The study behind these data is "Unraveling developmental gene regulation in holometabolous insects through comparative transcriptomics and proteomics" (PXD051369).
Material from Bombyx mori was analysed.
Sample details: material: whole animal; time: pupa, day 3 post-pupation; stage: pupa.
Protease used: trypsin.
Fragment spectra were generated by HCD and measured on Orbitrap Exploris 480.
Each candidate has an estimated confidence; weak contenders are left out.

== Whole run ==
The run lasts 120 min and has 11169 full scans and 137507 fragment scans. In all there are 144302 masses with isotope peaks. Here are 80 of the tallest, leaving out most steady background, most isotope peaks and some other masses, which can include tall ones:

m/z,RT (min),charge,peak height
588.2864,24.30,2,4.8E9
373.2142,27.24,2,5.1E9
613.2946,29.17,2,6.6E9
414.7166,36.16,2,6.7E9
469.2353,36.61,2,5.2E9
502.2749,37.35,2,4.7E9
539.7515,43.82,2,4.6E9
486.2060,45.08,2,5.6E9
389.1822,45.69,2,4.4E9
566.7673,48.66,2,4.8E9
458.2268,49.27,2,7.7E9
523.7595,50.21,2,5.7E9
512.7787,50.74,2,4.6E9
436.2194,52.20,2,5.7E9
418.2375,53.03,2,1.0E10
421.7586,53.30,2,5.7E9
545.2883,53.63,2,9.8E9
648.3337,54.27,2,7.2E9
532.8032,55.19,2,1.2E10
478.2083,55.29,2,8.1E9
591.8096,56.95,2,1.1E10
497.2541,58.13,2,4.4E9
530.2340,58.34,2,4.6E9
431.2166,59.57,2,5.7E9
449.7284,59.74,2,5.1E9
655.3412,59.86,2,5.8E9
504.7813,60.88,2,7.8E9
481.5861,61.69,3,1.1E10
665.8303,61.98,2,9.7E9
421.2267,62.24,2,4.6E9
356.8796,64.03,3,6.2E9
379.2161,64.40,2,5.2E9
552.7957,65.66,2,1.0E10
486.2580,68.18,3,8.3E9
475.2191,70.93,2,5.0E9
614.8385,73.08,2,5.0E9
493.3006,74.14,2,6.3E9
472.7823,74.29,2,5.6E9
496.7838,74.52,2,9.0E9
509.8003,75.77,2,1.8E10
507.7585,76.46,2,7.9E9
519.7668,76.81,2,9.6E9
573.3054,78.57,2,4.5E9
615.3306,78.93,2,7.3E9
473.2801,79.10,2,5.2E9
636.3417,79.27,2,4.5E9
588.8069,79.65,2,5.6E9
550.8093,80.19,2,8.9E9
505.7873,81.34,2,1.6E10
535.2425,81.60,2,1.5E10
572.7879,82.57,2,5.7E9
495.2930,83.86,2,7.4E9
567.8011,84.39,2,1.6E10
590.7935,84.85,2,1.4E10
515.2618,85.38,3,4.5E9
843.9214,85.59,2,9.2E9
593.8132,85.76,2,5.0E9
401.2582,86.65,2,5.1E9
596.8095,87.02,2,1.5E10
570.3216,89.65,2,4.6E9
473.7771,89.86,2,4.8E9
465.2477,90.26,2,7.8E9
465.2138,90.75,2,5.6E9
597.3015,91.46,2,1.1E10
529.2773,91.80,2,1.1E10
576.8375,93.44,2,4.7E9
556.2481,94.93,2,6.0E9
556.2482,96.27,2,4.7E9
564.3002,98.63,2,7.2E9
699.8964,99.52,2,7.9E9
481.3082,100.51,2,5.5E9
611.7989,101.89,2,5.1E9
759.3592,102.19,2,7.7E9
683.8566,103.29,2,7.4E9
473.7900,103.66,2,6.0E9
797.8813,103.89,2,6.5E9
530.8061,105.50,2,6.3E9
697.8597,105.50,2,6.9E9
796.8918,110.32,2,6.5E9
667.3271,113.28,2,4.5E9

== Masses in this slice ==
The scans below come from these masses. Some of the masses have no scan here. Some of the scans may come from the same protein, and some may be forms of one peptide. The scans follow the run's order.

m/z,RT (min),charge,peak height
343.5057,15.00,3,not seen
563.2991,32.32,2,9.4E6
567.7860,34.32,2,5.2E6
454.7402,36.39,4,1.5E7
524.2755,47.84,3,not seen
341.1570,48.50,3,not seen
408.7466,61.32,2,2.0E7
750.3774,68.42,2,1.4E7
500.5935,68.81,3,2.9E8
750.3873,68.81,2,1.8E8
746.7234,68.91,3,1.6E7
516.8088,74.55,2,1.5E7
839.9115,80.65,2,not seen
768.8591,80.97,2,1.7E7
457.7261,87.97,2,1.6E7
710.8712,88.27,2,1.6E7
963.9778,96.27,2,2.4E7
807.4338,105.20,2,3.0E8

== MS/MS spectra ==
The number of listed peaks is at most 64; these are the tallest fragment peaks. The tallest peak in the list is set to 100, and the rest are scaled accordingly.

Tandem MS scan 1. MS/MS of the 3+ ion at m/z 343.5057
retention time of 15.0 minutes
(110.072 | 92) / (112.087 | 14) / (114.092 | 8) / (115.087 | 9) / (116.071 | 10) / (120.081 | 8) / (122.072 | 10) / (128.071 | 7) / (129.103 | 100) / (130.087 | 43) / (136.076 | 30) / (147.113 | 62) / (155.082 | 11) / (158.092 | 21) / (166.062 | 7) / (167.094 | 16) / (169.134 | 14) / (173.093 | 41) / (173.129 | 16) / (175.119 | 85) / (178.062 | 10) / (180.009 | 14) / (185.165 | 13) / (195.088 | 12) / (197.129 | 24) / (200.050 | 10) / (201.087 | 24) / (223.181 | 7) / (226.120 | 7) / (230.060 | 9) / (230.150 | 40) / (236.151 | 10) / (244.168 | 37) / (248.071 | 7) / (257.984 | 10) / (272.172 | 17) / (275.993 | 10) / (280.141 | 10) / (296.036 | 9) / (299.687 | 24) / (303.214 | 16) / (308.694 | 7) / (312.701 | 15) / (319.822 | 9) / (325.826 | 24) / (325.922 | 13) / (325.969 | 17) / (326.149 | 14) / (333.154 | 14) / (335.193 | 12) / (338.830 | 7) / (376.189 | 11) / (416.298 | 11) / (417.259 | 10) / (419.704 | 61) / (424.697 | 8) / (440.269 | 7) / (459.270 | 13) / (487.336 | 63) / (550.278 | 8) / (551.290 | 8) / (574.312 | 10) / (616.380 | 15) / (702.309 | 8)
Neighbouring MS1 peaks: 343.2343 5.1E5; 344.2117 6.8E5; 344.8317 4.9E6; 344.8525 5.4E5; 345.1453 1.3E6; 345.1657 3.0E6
Suggested sequence: IVNDDHSTK
Match confidence: long shot
Source protein: Hemolin (A0A8R2M820), if the peptide is right
Fragment annotation:
129.103 → y1-H2O+
110.072 → imm(H)
147.113 → y1+
130.087 → y1-NH3+
230.150 → y2-H2O+
326.149 → int HST
185.165 → a2+
335.193 → y3+
116.071 → y2-NH3++
702.309 → y6+

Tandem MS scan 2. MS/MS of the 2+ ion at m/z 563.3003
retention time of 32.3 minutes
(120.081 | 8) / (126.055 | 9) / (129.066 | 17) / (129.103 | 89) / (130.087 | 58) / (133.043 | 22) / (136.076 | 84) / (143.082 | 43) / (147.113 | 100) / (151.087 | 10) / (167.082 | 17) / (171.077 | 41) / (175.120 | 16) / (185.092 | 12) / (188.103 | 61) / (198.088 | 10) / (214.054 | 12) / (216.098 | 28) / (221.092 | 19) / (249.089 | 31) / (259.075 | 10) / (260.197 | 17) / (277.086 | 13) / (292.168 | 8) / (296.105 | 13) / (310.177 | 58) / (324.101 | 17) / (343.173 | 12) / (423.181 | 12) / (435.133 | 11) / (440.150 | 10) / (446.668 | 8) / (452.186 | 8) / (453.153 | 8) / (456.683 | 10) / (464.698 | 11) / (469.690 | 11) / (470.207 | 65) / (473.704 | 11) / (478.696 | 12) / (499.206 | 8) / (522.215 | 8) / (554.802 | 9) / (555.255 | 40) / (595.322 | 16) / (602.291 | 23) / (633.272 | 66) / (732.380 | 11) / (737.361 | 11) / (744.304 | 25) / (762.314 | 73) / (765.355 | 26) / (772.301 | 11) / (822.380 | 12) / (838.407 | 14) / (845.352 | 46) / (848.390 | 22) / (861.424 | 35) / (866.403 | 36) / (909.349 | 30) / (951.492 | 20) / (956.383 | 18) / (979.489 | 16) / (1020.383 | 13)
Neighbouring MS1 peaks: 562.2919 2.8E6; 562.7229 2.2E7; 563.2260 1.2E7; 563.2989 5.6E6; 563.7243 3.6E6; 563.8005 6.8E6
Suggested sequence: RADTGTYTLK
Match confidence: near certain
Source protein: Hemolin (A0A8R2M820)
Fragment annotation:
147.113 → y1+
129.103 → y1-H2O+
136.076 → imm(Y)
130.087 → y1-NH3+
866.403 → b8+
765.355 → b7+
602.291 → b6+
848.390 → b8-H2O+
951.492 → a9+
260.197 → y2+
979.489 → b9+
838.407 → a8+
343.173 → b3+
737.361 → a7+
Apparently also in the isolation window: NTM[+15.9949]EYC[+57.0215]YK (2+), giving b2+ 216.098, y2+ 310.177, y3+ 470.207, y4+ 633.272, y5+ 762.314, y6+ 909.349

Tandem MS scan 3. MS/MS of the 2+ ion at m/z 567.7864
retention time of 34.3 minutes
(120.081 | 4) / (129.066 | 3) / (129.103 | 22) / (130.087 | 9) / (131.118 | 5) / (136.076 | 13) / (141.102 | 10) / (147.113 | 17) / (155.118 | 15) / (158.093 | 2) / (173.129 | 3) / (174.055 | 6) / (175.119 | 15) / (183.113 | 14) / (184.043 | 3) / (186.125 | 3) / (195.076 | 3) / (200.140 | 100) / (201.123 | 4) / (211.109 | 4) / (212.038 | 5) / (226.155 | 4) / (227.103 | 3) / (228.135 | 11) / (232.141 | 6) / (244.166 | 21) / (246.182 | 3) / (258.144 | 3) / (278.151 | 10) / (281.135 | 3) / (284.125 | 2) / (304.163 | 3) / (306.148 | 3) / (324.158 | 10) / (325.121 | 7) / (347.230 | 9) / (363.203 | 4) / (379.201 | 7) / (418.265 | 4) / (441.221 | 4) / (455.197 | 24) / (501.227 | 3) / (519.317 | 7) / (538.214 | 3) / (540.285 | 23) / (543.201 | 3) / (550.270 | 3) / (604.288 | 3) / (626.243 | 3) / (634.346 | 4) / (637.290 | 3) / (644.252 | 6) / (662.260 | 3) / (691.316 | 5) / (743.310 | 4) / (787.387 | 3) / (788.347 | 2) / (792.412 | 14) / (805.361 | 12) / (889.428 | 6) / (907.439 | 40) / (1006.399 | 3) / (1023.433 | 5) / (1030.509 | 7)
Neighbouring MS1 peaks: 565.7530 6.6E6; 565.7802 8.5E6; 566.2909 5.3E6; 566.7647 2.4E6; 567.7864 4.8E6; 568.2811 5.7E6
Suggested sequence: NIN[+0.9840]GTDTATVK
Match confidence: near certain
Source protein: Hemolin (A0A8R2M820)
Fragment annotation:
200.140 → a2+
907.439 → y9+
129.103 → y1-H2O+
147.113 → y1+
183.113 → int TV-H2O
792.412 → y8+
228.135 → b2+
347.230 → y3+
130.087 → y1-NH3+
519.317 → y5+
889.428 → y9-H2O+
634.346 → y6+
201.123 → int TV
418.265 → y4+
211.109 → b2-NH3+
246.182 → y2+
173.129 → int TV-CO
501.227 → b5+
788.347 → b8+

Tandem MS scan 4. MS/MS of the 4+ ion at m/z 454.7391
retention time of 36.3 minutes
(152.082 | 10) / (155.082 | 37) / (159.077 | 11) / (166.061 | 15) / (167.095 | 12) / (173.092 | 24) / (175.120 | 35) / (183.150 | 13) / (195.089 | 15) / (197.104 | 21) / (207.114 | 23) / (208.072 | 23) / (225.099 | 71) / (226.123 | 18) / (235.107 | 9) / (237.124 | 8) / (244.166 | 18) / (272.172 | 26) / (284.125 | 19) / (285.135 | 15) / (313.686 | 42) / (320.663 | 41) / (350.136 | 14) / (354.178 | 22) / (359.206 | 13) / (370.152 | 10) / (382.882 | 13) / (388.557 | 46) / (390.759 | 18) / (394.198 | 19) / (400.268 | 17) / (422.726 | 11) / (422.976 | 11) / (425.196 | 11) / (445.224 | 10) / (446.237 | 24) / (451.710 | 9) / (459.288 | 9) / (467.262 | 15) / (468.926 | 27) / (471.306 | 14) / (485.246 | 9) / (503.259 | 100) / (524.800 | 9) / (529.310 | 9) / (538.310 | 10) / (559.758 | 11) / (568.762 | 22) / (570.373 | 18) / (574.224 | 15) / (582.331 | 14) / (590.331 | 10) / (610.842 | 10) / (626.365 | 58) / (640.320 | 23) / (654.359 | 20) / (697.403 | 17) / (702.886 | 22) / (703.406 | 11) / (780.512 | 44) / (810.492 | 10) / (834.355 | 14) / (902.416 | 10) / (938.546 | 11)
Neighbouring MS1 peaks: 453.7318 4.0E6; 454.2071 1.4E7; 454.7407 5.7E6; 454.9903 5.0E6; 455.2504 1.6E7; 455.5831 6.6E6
Suggested sequence: AGPGEPSDSTHPIVAKPR
Match confidence: near certain
Source protein: Hemolin (A0A8R2M820)
Fragment annotation:
780.512 → y7+
175.120 → y1+
468.926 → y13+++
272.172 → y2+
702.886 → y13++
654.359 → y12++
284.125 → int PGE
390.759 → y7++
570.373 → y5+
400.268 → y3+
471.306 → y4+
422.976 → y16++++ 13C
422.726 → y16++++
610.842 → y11++
459.288 → y8++
Apparently also in the isolation window: SHSFDFHGSPSR (3+), giving b2+ 225.099, y3+ 359.206, y4+ 446.237, y5+ 503.259, b5+ 574.224, y6+ 640.320, y8+ 902.416

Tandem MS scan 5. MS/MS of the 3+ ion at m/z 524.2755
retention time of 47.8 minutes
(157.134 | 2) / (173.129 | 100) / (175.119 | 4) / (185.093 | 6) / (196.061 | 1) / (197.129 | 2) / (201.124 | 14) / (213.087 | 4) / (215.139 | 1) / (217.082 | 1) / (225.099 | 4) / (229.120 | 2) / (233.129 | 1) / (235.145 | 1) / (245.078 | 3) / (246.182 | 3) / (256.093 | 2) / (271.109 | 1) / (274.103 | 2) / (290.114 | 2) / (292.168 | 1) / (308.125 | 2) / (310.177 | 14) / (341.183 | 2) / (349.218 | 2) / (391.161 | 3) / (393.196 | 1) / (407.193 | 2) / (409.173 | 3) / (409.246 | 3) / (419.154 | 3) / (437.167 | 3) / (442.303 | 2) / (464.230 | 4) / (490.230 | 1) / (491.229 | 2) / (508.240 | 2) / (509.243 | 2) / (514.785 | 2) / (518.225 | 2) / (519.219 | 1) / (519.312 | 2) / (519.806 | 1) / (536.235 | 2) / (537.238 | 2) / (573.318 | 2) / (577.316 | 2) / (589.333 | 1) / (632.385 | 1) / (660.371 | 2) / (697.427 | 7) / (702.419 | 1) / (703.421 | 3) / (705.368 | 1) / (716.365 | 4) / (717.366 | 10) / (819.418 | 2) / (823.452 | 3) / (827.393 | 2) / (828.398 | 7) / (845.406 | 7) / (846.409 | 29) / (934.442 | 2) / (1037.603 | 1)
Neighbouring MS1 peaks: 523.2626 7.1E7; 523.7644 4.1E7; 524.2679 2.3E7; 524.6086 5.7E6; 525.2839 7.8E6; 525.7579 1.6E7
Suggested sequence: DPYGTPDKPGTPVVK
Match confidence: very likely
Source protein: Hemolin (A0A8R2M820)
Fragment annotation:
173.129 → y3++
697.427 → y7+
185.093 → a2+
213.087 → b2+
246.182 → y2+
341.183 → int PDK
442.303 → y4+
349.218 → y7++
197.129 → int PV
1037.603 → y10+
589.333 → y12-H2O++

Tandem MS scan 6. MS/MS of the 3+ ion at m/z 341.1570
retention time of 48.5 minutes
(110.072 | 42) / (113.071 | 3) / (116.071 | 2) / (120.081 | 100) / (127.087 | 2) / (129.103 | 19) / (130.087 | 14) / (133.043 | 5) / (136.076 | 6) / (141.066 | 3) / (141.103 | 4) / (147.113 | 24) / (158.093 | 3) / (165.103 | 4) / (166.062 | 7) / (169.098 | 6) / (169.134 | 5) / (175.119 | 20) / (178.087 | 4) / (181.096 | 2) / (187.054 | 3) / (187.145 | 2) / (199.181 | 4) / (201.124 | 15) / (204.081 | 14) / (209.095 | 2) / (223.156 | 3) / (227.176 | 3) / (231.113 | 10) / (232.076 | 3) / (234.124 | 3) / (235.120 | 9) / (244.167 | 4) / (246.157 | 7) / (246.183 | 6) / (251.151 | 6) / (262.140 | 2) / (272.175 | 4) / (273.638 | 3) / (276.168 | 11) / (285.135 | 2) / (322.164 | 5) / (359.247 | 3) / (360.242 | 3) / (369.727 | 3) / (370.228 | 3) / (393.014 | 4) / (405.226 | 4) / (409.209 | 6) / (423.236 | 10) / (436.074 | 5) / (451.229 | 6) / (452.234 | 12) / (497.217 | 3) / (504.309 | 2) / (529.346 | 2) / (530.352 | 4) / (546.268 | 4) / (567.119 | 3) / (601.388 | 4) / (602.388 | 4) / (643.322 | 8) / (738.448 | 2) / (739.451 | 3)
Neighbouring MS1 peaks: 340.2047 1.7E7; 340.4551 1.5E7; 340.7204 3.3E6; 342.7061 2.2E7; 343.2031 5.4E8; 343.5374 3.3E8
Suggested sequence: FC[+57.0215]APHFDK
Match confidence: near certain
Source protein: Hemolin (A0A8R2M820)
Fragment annotation:
120.081 → imm(F)
110.072 → imm(H)
147.113 → y1+
129.103 → y1-H2O+
130.087 → y1-NH3+
204.081 → int C[+57.0215]A-CO
235.120 → int PH
643.322 → y5+
409.209 → y3+
169.098 → int AP
322.164 → y5++
133.043 → imm(C(cam))
546.268 → y4+
141.103 → int AP-CO
497.217 → int PHFD
232.076 → int C[+57.0215]A
273.638 → y4++
262.140 → y2+
285.135 → int HF

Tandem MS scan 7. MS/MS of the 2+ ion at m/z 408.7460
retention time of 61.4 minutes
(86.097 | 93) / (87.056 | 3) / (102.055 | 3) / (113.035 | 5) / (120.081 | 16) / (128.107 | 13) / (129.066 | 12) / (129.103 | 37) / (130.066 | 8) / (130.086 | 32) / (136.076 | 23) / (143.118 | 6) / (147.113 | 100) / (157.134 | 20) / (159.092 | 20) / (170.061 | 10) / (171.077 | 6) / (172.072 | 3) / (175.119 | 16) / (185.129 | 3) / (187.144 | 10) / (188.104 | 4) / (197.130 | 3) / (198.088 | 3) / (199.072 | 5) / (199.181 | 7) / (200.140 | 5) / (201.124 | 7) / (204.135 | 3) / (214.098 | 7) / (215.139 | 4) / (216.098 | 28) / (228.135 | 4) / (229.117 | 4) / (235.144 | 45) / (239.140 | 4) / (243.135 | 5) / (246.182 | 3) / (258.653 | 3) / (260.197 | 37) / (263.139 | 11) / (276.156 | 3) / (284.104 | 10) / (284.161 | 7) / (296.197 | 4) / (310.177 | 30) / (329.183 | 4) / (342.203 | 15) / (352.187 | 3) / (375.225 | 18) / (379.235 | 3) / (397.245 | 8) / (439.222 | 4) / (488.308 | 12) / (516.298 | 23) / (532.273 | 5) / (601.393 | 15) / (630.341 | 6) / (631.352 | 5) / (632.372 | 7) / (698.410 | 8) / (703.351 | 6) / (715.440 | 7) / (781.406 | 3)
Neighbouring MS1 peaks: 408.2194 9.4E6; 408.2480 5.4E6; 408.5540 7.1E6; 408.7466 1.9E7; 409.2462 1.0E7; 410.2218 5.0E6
Suggested sequence: TNLIDIK
Match confidence: very likely
Source protein: Hemolin (A0A8R2M820)
Fragment annotation:
147.113 → y1+
86.097 → imm(L/I)
260.197 → y2+
129.103 → y1-H2O+
130.086 → y1-NH3+
216.098 → b2+
375.225 → y3+
342.203 → int LID
601.393 → y5+
488.308 → y4+
698.410 → y6-NH3+
201.124 → int ID-CO
715.440 → y6+
199.072 → b2-NH3+
200.140 → int NL-CO
329.183 → b3+
228.135 → int NL
229.117 → int ID
188.104 → a2+
87.056 → imm(N)
198.088 → b2-H2O+

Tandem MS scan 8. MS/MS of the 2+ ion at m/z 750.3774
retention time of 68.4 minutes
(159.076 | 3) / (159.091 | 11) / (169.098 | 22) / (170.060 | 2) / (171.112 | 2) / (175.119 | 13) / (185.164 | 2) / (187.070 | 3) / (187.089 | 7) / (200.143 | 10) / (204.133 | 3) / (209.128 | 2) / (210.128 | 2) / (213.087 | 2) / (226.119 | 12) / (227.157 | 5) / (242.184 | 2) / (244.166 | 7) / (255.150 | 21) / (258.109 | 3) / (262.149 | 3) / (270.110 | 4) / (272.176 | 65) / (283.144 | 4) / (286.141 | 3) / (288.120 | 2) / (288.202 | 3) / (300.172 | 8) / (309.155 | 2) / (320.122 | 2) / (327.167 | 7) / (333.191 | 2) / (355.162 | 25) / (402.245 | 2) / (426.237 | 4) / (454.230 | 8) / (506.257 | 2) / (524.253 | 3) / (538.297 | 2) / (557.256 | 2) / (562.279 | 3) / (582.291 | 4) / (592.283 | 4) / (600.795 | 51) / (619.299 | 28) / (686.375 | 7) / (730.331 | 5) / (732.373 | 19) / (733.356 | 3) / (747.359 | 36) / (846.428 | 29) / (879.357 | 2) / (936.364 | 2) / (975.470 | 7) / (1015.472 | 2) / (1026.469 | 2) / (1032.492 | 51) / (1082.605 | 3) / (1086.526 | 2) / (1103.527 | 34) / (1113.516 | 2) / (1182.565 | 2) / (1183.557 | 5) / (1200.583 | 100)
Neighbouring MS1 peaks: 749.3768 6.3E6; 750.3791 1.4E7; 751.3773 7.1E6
Suggested sequence: WIPAGEVQGC[+57.0215]NIR
Match confidence: near certain
Source protein: Hemolin (A0A8R2M820)
Fragment annotation:
1200.583 → y11+
272.176 → a2+
1032.492 → y9+
600.795 → y11++
747.359 → y6+
1103.527 → y10+
846.428 → y7+
619.299 → y5+
355.162 → int PAGE
169.098 → int PA
175.119 → y1+
226.119 → int PAG
159.091 → imm(W)
454.230 → int PAGEV
300.172 → b2+
975.470 → y8+
730.331 → y6-NH3+
1183.557 → y11-NH3+
592.283 → y11-NH3++
582.291 → int PAGEVQ
562.279 → y4+
258.109 → int AGE
286.141 → int GEV
187.070 → int GE
159.076 → int GE-CO
288.202 → y2+
1182.565 → y11-H2O+
402.245 → y3+
1015.472 → y9-NH3+

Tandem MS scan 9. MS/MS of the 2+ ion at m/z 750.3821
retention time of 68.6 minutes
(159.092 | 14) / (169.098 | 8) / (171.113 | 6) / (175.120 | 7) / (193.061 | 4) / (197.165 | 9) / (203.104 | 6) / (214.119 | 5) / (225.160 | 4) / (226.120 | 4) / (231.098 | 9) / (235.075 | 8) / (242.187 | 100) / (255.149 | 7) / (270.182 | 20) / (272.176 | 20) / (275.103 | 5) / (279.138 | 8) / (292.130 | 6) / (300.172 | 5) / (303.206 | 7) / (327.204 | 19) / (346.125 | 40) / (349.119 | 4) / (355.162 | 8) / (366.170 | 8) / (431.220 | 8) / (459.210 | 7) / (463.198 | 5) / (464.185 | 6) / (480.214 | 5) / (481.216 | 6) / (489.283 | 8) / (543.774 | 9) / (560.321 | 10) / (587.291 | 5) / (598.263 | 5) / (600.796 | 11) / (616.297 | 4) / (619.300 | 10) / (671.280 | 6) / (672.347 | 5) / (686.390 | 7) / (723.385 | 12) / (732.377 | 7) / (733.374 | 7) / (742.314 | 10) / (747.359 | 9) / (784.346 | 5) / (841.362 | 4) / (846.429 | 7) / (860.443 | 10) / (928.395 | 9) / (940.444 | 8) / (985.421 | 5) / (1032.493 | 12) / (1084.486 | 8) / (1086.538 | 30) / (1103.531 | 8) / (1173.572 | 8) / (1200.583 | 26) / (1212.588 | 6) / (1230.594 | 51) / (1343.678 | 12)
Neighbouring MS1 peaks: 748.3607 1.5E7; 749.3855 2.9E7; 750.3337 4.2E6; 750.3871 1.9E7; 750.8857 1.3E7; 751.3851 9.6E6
The same precursor as scan 8 and at about the same time. The peaks in common include scan 8's y1+, y5+, y6+, y7+, y9+, y10+, y11+ and y11++.
Suggested sequence: WIPAGEVQGC[+57.0215]NIR
Match confidence: very likely
Source protein: Hemolin (A0A8R2M820)
Fragment annotation:
1200.583 → y11+
272.176 → a2+
159.092 → imm(W)
1032.493 → y9+
600.796 → y11++
619.300 → y5+
747.359 → y6+
1103.531 → y10+
846.429 → y7+
175.120 → y1+
300.172 → b2+

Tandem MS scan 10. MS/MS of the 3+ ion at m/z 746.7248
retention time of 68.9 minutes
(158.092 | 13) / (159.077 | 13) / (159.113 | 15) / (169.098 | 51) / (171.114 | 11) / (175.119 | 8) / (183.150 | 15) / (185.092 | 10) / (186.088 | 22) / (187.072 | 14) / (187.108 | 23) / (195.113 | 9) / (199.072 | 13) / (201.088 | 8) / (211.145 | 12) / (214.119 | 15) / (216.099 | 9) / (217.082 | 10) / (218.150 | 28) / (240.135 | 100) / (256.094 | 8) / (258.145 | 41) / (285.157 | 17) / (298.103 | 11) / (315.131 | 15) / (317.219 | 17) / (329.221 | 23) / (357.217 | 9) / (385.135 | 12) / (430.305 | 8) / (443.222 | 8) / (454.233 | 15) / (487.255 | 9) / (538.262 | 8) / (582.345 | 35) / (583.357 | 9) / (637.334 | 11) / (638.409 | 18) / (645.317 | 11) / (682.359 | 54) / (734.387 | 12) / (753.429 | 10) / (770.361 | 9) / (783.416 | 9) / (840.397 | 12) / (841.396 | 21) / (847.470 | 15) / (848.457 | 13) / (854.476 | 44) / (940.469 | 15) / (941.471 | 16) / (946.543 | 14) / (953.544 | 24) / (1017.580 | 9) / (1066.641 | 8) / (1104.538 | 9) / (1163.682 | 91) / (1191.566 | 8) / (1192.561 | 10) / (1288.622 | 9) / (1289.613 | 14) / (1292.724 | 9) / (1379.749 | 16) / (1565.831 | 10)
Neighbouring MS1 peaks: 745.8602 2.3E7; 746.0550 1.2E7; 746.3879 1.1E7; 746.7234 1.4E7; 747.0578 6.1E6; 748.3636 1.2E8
Suggested sequence: VSAVNAEGESEPLVTDHAIVAK with an M+2 precursor
Match confidence: near certain
Source protein: Hemolin (A0A8R2M820)
Fragment annotation:
240.135 → b3-H2O+
1163.682 → y11+
169.098 → b2-H2O+
854.476 → y8+
258.145 → b3+
582.345 → y11++
218.150 → y2+
953.544 → y9+
329.221 → a4+
187.108 → b2+
186.088 → int NA
638.409 → y6+
285.157 → int AVN
317.219 → y3+
1379.749 → y13+
214.119 → int VN
159.113 → y3++
454.233 → b5-NH3+
940.469 → y18++
183.150 → int PL-CO
315.131 → int NAE
187.072 → int EG
199.072 → int ES-H2O
158.092 → int NA-CO
159.077 → int SA
211.145 → int PL
171.114 → int AV
217.082 → int ES
753.429 → y7+
1565.831 → y15+
783.416 → y15++
357.217 → b4+
1292.724 → y12+
1066.641 → y10+
430.305 → y4+
201.088 → int AE

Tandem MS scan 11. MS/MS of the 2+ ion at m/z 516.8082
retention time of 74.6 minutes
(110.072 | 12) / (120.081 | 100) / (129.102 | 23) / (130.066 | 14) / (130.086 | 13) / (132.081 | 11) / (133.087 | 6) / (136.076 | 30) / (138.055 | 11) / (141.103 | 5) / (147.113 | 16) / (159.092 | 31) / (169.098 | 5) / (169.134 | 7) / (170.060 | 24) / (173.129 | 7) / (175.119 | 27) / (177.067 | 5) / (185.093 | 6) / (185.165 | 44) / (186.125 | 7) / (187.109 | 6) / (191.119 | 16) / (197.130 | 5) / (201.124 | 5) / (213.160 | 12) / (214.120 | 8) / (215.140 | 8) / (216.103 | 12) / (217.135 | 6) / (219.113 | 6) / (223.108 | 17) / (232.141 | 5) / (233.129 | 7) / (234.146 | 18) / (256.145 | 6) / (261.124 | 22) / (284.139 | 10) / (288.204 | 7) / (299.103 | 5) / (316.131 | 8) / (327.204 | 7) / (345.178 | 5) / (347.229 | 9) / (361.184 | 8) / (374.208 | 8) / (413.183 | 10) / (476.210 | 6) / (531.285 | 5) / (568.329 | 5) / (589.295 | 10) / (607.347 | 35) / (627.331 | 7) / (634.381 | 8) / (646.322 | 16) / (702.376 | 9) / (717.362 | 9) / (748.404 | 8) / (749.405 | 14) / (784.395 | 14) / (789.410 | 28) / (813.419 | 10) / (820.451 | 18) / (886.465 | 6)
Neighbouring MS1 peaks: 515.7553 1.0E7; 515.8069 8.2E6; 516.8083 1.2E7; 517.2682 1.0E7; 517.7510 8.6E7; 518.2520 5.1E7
Suggested sequence: LVNVPYISK
Match confidence: near certain
Source protein: Hemolin (A0A8R2M820)
Fragment annotation:
185.165 → a2+
607.347 → y5+
136.076 → imm(Y)
129.102 → y1-H2O+
820.451 → y7+
234.146 → y2+
147.113 → y1+
130.086 → y1-NH3+
213.160 → b2+
347.229 → y3+
374.208 → int PYI
327.204 → b3+

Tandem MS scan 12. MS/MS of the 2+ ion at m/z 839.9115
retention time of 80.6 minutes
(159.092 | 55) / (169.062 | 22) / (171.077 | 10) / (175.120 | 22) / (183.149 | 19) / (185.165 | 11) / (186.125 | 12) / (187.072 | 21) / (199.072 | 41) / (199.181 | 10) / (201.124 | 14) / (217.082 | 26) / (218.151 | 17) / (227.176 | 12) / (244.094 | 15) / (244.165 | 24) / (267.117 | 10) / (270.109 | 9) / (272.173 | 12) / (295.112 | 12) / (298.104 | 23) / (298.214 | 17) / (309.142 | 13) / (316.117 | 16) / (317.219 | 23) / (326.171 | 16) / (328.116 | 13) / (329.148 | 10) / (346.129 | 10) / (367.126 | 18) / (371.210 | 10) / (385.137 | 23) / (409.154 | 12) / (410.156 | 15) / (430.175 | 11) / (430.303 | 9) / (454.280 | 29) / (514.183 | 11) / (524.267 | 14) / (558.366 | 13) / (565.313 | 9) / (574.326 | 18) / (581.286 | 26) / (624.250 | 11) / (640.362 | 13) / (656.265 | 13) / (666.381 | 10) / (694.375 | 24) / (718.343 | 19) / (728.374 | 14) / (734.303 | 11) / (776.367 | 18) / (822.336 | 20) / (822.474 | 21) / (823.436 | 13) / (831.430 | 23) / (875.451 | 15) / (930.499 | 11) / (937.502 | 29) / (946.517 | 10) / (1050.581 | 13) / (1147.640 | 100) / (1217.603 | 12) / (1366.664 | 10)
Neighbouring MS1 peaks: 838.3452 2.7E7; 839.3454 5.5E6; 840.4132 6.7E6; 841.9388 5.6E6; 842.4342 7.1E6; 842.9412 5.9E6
Suggested sequence: EGESEPLDTYGAIVAK
Match confidence: near certain
Source protein: Hemolin (A0A8R2M820)
Fragment annotation:
1147.640 → y11+
937.502 → y9+
298.104 → b3-H2O+
317.219 → y3+
385.137 → b4-H2O+
169.062 → b2-H2O+
822.474 → y8+
187.072 → b2+
574.326 → y11++
218.151 → y2+
326.171 → int PLD
316.117 → b3+
201.124 → y2-NH3+
1050.581 → y10+
558.366 → y6+
514.183 → b5-H2O+
565.313 → y11-H2O++
430.303 → y4+

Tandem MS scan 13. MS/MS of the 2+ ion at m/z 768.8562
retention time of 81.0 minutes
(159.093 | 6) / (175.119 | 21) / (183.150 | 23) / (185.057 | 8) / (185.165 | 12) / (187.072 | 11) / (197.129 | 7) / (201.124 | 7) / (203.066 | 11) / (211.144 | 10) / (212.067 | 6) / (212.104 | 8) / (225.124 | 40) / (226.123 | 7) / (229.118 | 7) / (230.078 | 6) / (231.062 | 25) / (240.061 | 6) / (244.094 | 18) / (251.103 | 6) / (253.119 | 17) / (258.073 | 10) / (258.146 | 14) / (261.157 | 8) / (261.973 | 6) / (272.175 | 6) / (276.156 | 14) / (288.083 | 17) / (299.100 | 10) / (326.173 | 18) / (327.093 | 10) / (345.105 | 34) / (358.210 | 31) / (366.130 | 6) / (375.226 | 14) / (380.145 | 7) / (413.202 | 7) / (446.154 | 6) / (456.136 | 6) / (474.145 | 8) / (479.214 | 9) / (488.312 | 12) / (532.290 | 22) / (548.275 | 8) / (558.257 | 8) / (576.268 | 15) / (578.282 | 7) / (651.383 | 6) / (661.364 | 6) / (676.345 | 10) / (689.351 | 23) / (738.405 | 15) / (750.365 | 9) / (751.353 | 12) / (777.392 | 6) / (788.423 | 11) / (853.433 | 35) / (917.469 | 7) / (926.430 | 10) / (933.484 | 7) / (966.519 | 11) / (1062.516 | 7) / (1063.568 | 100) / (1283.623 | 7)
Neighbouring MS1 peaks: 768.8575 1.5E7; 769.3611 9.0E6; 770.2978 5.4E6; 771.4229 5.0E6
Suggested sequence: DDGGEPIDSYLVEK
Match confidence: near certain
Source protein: Hemolin (A0A8R2M820)
Fragment annotation:
1063.568 → y9+
853.433 → y7+
345.105 → b4+
231.062 → b2+
183.150 → int PI-CO
689.351 → int PIDSYL
532.290 → y9++
326.173 → int PID
244.094 → int GGE
288.083 → b3+
576.268 → int PIDSY
738.405 → y6+
276.156 → y2+
258.146 → y2-H2O+
375.226 → y3+
488.312 → y4+
187.072 → int GE
966.519 → y8+
203.066 → a2+
211.144 → int PI
327.093 → b4-H2O+
479.214 → int IDSY
474.145 → b5+
201.124 → int ID-CO
229.118 → int ID
413.202 → int PIDS
251.103 → int SY
366.130 → int DSY
230.078 → int DGG
456.136 → b5-H2O+
446.154 → a5+

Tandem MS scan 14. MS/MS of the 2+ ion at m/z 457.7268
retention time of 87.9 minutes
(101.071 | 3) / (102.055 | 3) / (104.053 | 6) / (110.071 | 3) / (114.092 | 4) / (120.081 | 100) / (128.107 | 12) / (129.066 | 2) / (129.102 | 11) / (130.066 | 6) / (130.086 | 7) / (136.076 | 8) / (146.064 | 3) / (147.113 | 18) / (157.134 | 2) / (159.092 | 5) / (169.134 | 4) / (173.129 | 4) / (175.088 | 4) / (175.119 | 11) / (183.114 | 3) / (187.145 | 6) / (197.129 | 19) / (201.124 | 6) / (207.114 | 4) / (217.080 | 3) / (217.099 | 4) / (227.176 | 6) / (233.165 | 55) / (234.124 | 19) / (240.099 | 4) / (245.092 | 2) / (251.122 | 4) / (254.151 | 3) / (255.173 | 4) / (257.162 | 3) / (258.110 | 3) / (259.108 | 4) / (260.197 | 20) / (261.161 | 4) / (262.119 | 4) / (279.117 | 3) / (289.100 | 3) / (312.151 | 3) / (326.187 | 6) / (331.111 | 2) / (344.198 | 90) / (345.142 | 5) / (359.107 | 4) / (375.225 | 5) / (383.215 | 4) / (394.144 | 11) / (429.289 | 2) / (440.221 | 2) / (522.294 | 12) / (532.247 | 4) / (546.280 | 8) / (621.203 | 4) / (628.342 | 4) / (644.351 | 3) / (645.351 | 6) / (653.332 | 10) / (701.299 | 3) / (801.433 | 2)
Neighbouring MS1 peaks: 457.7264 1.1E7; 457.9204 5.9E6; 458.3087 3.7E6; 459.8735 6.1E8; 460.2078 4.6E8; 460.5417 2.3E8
Suggested sequence: NFMFDIK
Match confidence: near certain
Source protein: Hemolin (A0A8R2M820)
Fragment annotation:
120.081 → imm(F)
260.197 → y2+
234.124 → a2+
147.113 → y1+
522.294 → y4+
129.102 → y1-H2O+
394.144 → int MFD
653.332 → y5+
130.086 → y1-NH3+
104.053 → imm(M)
375.225 → y3+
262.119 → b2+
245.092 → b2-NH3+

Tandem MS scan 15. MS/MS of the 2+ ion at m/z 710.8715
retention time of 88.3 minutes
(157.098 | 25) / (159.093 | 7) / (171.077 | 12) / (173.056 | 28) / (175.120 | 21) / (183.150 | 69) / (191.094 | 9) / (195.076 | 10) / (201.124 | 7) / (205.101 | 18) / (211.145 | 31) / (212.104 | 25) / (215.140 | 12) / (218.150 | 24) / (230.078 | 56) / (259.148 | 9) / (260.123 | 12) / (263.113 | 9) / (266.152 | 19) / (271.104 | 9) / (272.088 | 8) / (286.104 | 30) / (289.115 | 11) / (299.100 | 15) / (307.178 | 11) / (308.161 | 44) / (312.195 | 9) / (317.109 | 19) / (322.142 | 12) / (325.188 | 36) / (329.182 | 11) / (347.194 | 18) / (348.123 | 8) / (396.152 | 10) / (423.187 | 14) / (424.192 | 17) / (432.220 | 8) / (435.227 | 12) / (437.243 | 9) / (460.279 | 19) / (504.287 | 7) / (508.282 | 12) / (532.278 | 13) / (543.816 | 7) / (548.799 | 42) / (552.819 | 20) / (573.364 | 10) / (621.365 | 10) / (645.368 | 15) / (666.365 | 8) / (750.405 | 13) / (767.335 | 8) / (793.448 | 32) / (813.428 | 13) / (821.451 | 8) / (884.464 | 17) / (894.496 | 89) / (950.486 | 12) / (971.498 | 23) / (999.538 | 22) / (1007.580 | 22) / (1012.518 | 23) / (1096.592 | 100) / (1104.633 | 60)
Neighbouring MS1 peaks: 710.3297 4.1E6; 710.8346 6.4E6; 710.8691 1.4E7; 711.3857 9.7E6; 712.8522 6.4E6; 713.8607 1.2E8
Suggested sequence: DGGSPITGYIIEAK
Match confidence: near certain
Source protein: Hemolin (A0A8R2M820)
Fragment annotation:
894.496 → y8+
1104.633 → y10+
230.078 → b3+
793.448 → y7+
173.056 → b2+
218.150 → y2+
1007.580 → y9+
552.819 → y10++
317.109 → b4+
460.279 → y4+
347.194 → y3+
299.100 → b4-H2O+
532.278 → int PITGY
322.142 → int TGY
435.227 → int ITGY
329.182 → y3-H2O+
289.115 → a4+
396.152 → b5-H2O+
573.364 → y5+
312.195 → int PIT
543.816 → y10-H2O++
201.124 → y2-NH3+

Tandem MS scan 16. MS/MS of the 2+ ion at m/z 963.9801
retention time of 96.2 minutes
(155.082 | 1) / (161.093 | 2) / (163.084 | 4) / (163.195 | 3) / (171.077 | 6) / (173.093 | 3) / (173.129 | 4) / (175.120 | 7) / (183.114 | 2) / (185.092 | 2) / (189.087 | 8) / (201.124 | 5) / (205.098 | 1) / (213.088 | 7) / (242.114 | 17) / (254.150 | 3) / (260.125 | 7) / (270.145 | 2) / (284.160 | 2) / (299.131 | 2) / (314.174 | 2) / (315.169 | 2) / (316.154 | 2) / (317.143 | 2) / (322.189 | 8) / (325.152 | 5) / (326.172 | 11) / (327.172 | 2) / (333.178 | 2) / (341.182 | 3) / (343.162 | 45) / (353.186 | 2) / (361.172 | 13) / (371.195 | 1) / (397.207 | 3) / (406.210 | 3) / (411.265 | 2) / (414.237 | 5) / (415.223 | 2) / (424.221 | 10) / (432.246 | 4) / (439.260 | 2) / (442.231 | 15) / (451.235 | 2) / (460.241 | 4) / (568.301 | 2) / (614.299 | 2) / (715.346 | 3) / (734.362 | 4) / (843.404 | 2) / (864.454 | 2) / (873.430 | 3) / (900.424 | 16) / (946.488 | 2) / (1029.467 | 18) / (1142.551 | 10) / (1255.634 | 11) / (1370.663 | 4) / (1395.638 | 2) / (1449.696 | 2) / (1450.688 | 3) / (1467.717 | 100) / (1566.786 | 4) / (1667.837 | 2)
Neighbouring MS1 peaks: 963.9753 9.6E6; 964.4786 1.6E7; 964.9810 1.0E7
Suggested sequence: TSATVPDLIEGQTYEFR
Match confidence: near certain
Source protein: Hemolin (A0A8R2M820)
Fragment annotation:
1467.717 → y12+
343.162 → b4-H2O+
1029.467 → y8+
242.114 → b3-H2O+
900.424 → y7+
442.231 → b5-H2O+
361.172 → b4+
326.172 → int PDL
1255.634 → y10+
1142.551 → y9+
189.087 → b2+
322.189 → y2+
213.088 → int PD
175.120 → y1+
260.125 → b3+
171.077 → b2-H2O+
201.124 → int TV
734.362 → y12++
1370.663 → y11+
173.129 → int TV-CO
432.246 → a5+
1566.786 → y13+
460.241 → b5+
715.346 → y5+
1450.688 → y12-NH3+
173.093 → int AT
161.093 → a2+
183.114 → int TV-H2O
568.301 → int PDLIE
439.260 → int PDLI
1449.696 → y12-H2O+
333.178 → a4+
451.235 → y3+
1667.837 → y14+
843.404 → y6+
614.299 → y4+
185.092 → int PD-CO
155.082 → int AT-H2O

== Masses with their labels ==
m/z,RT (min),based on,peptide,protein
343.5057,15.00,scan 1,IVNDDHSTK (only a guess),"Hemolin (A0A8R2M820), if the peptide is right"
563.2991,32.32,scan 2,RADTGTYTLK,Hemolin (A0A8R2M820)
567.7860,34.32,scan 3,NIN[+0.9840]GTDTATVK,Hemolin (A0A8R2M820)
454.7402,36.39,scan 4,AGPGEPSDSTHPIVAKPR,Hemolin (A0A8R2M820)
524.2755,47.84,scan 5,DPYGTPDKPGTPVVK,Hemolin (A0A8R2M820)
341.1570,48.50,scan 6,FC[+57.0215]APHFDK,Hemolin (A0A8R2M820)
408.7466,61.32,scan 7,TNLIDIK,Hemolin (A0A8R2M820)
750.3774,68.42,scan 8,WIPAGEVQGC[+57.0215]NIR,Hemolin (A0A8R2M820)
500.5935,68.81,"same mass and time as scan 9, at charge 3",WIPAGEVQGC[+57.0215]NIR,Hemolin (A0A8R2M820)
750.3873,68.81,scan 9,WIPAGEVQGC[+57.0215]NIR,Hemolin (A0A8R2M820)
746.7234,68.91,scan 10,VSAVNAEGESEPLVTDHAIVAK with an M+2 precursor,Hemolin (A0A8R2M820)
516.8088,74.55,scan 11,LVNVPYISK,Hemolin (A0A8R2M820)
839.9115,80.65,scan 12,EGESEPLDTYGAIVAK,Hemolin (A0A8R2M820)
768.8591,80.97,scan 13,DDGGEPIDSYLVEK,Hemolin (A0A8R2M820)
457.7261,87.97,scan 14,NFMFDIK,Hemolin (A0A8R2M820)
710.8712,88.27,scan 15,DGGSPITGYIIEAK,Hemolin (A0A8R2M820)
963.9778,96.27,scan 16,TSATVPDLIEGQTYEFR,Hemolin (A0A8R2M820)
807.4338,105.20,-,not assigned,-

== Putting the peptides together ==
- Scans 2, 3, 4, 5, 6, 7, 8, 9, 10, 11, 12, 13, 14, 15 and 16: 14 peptides of Hemolin (A0A8R2M820). These scans cover residues 5392-5400, 5463-5476, 5518-5533, 5807-5828, 5890-5906, 5913-5930, 5939-5945, 6236-6242, 6296-6305, 6308-6318, 6372-6384, 6420-6434, 6451-6464 and 6522-6529 of its 9878 residues. Scan 1 may belong here too.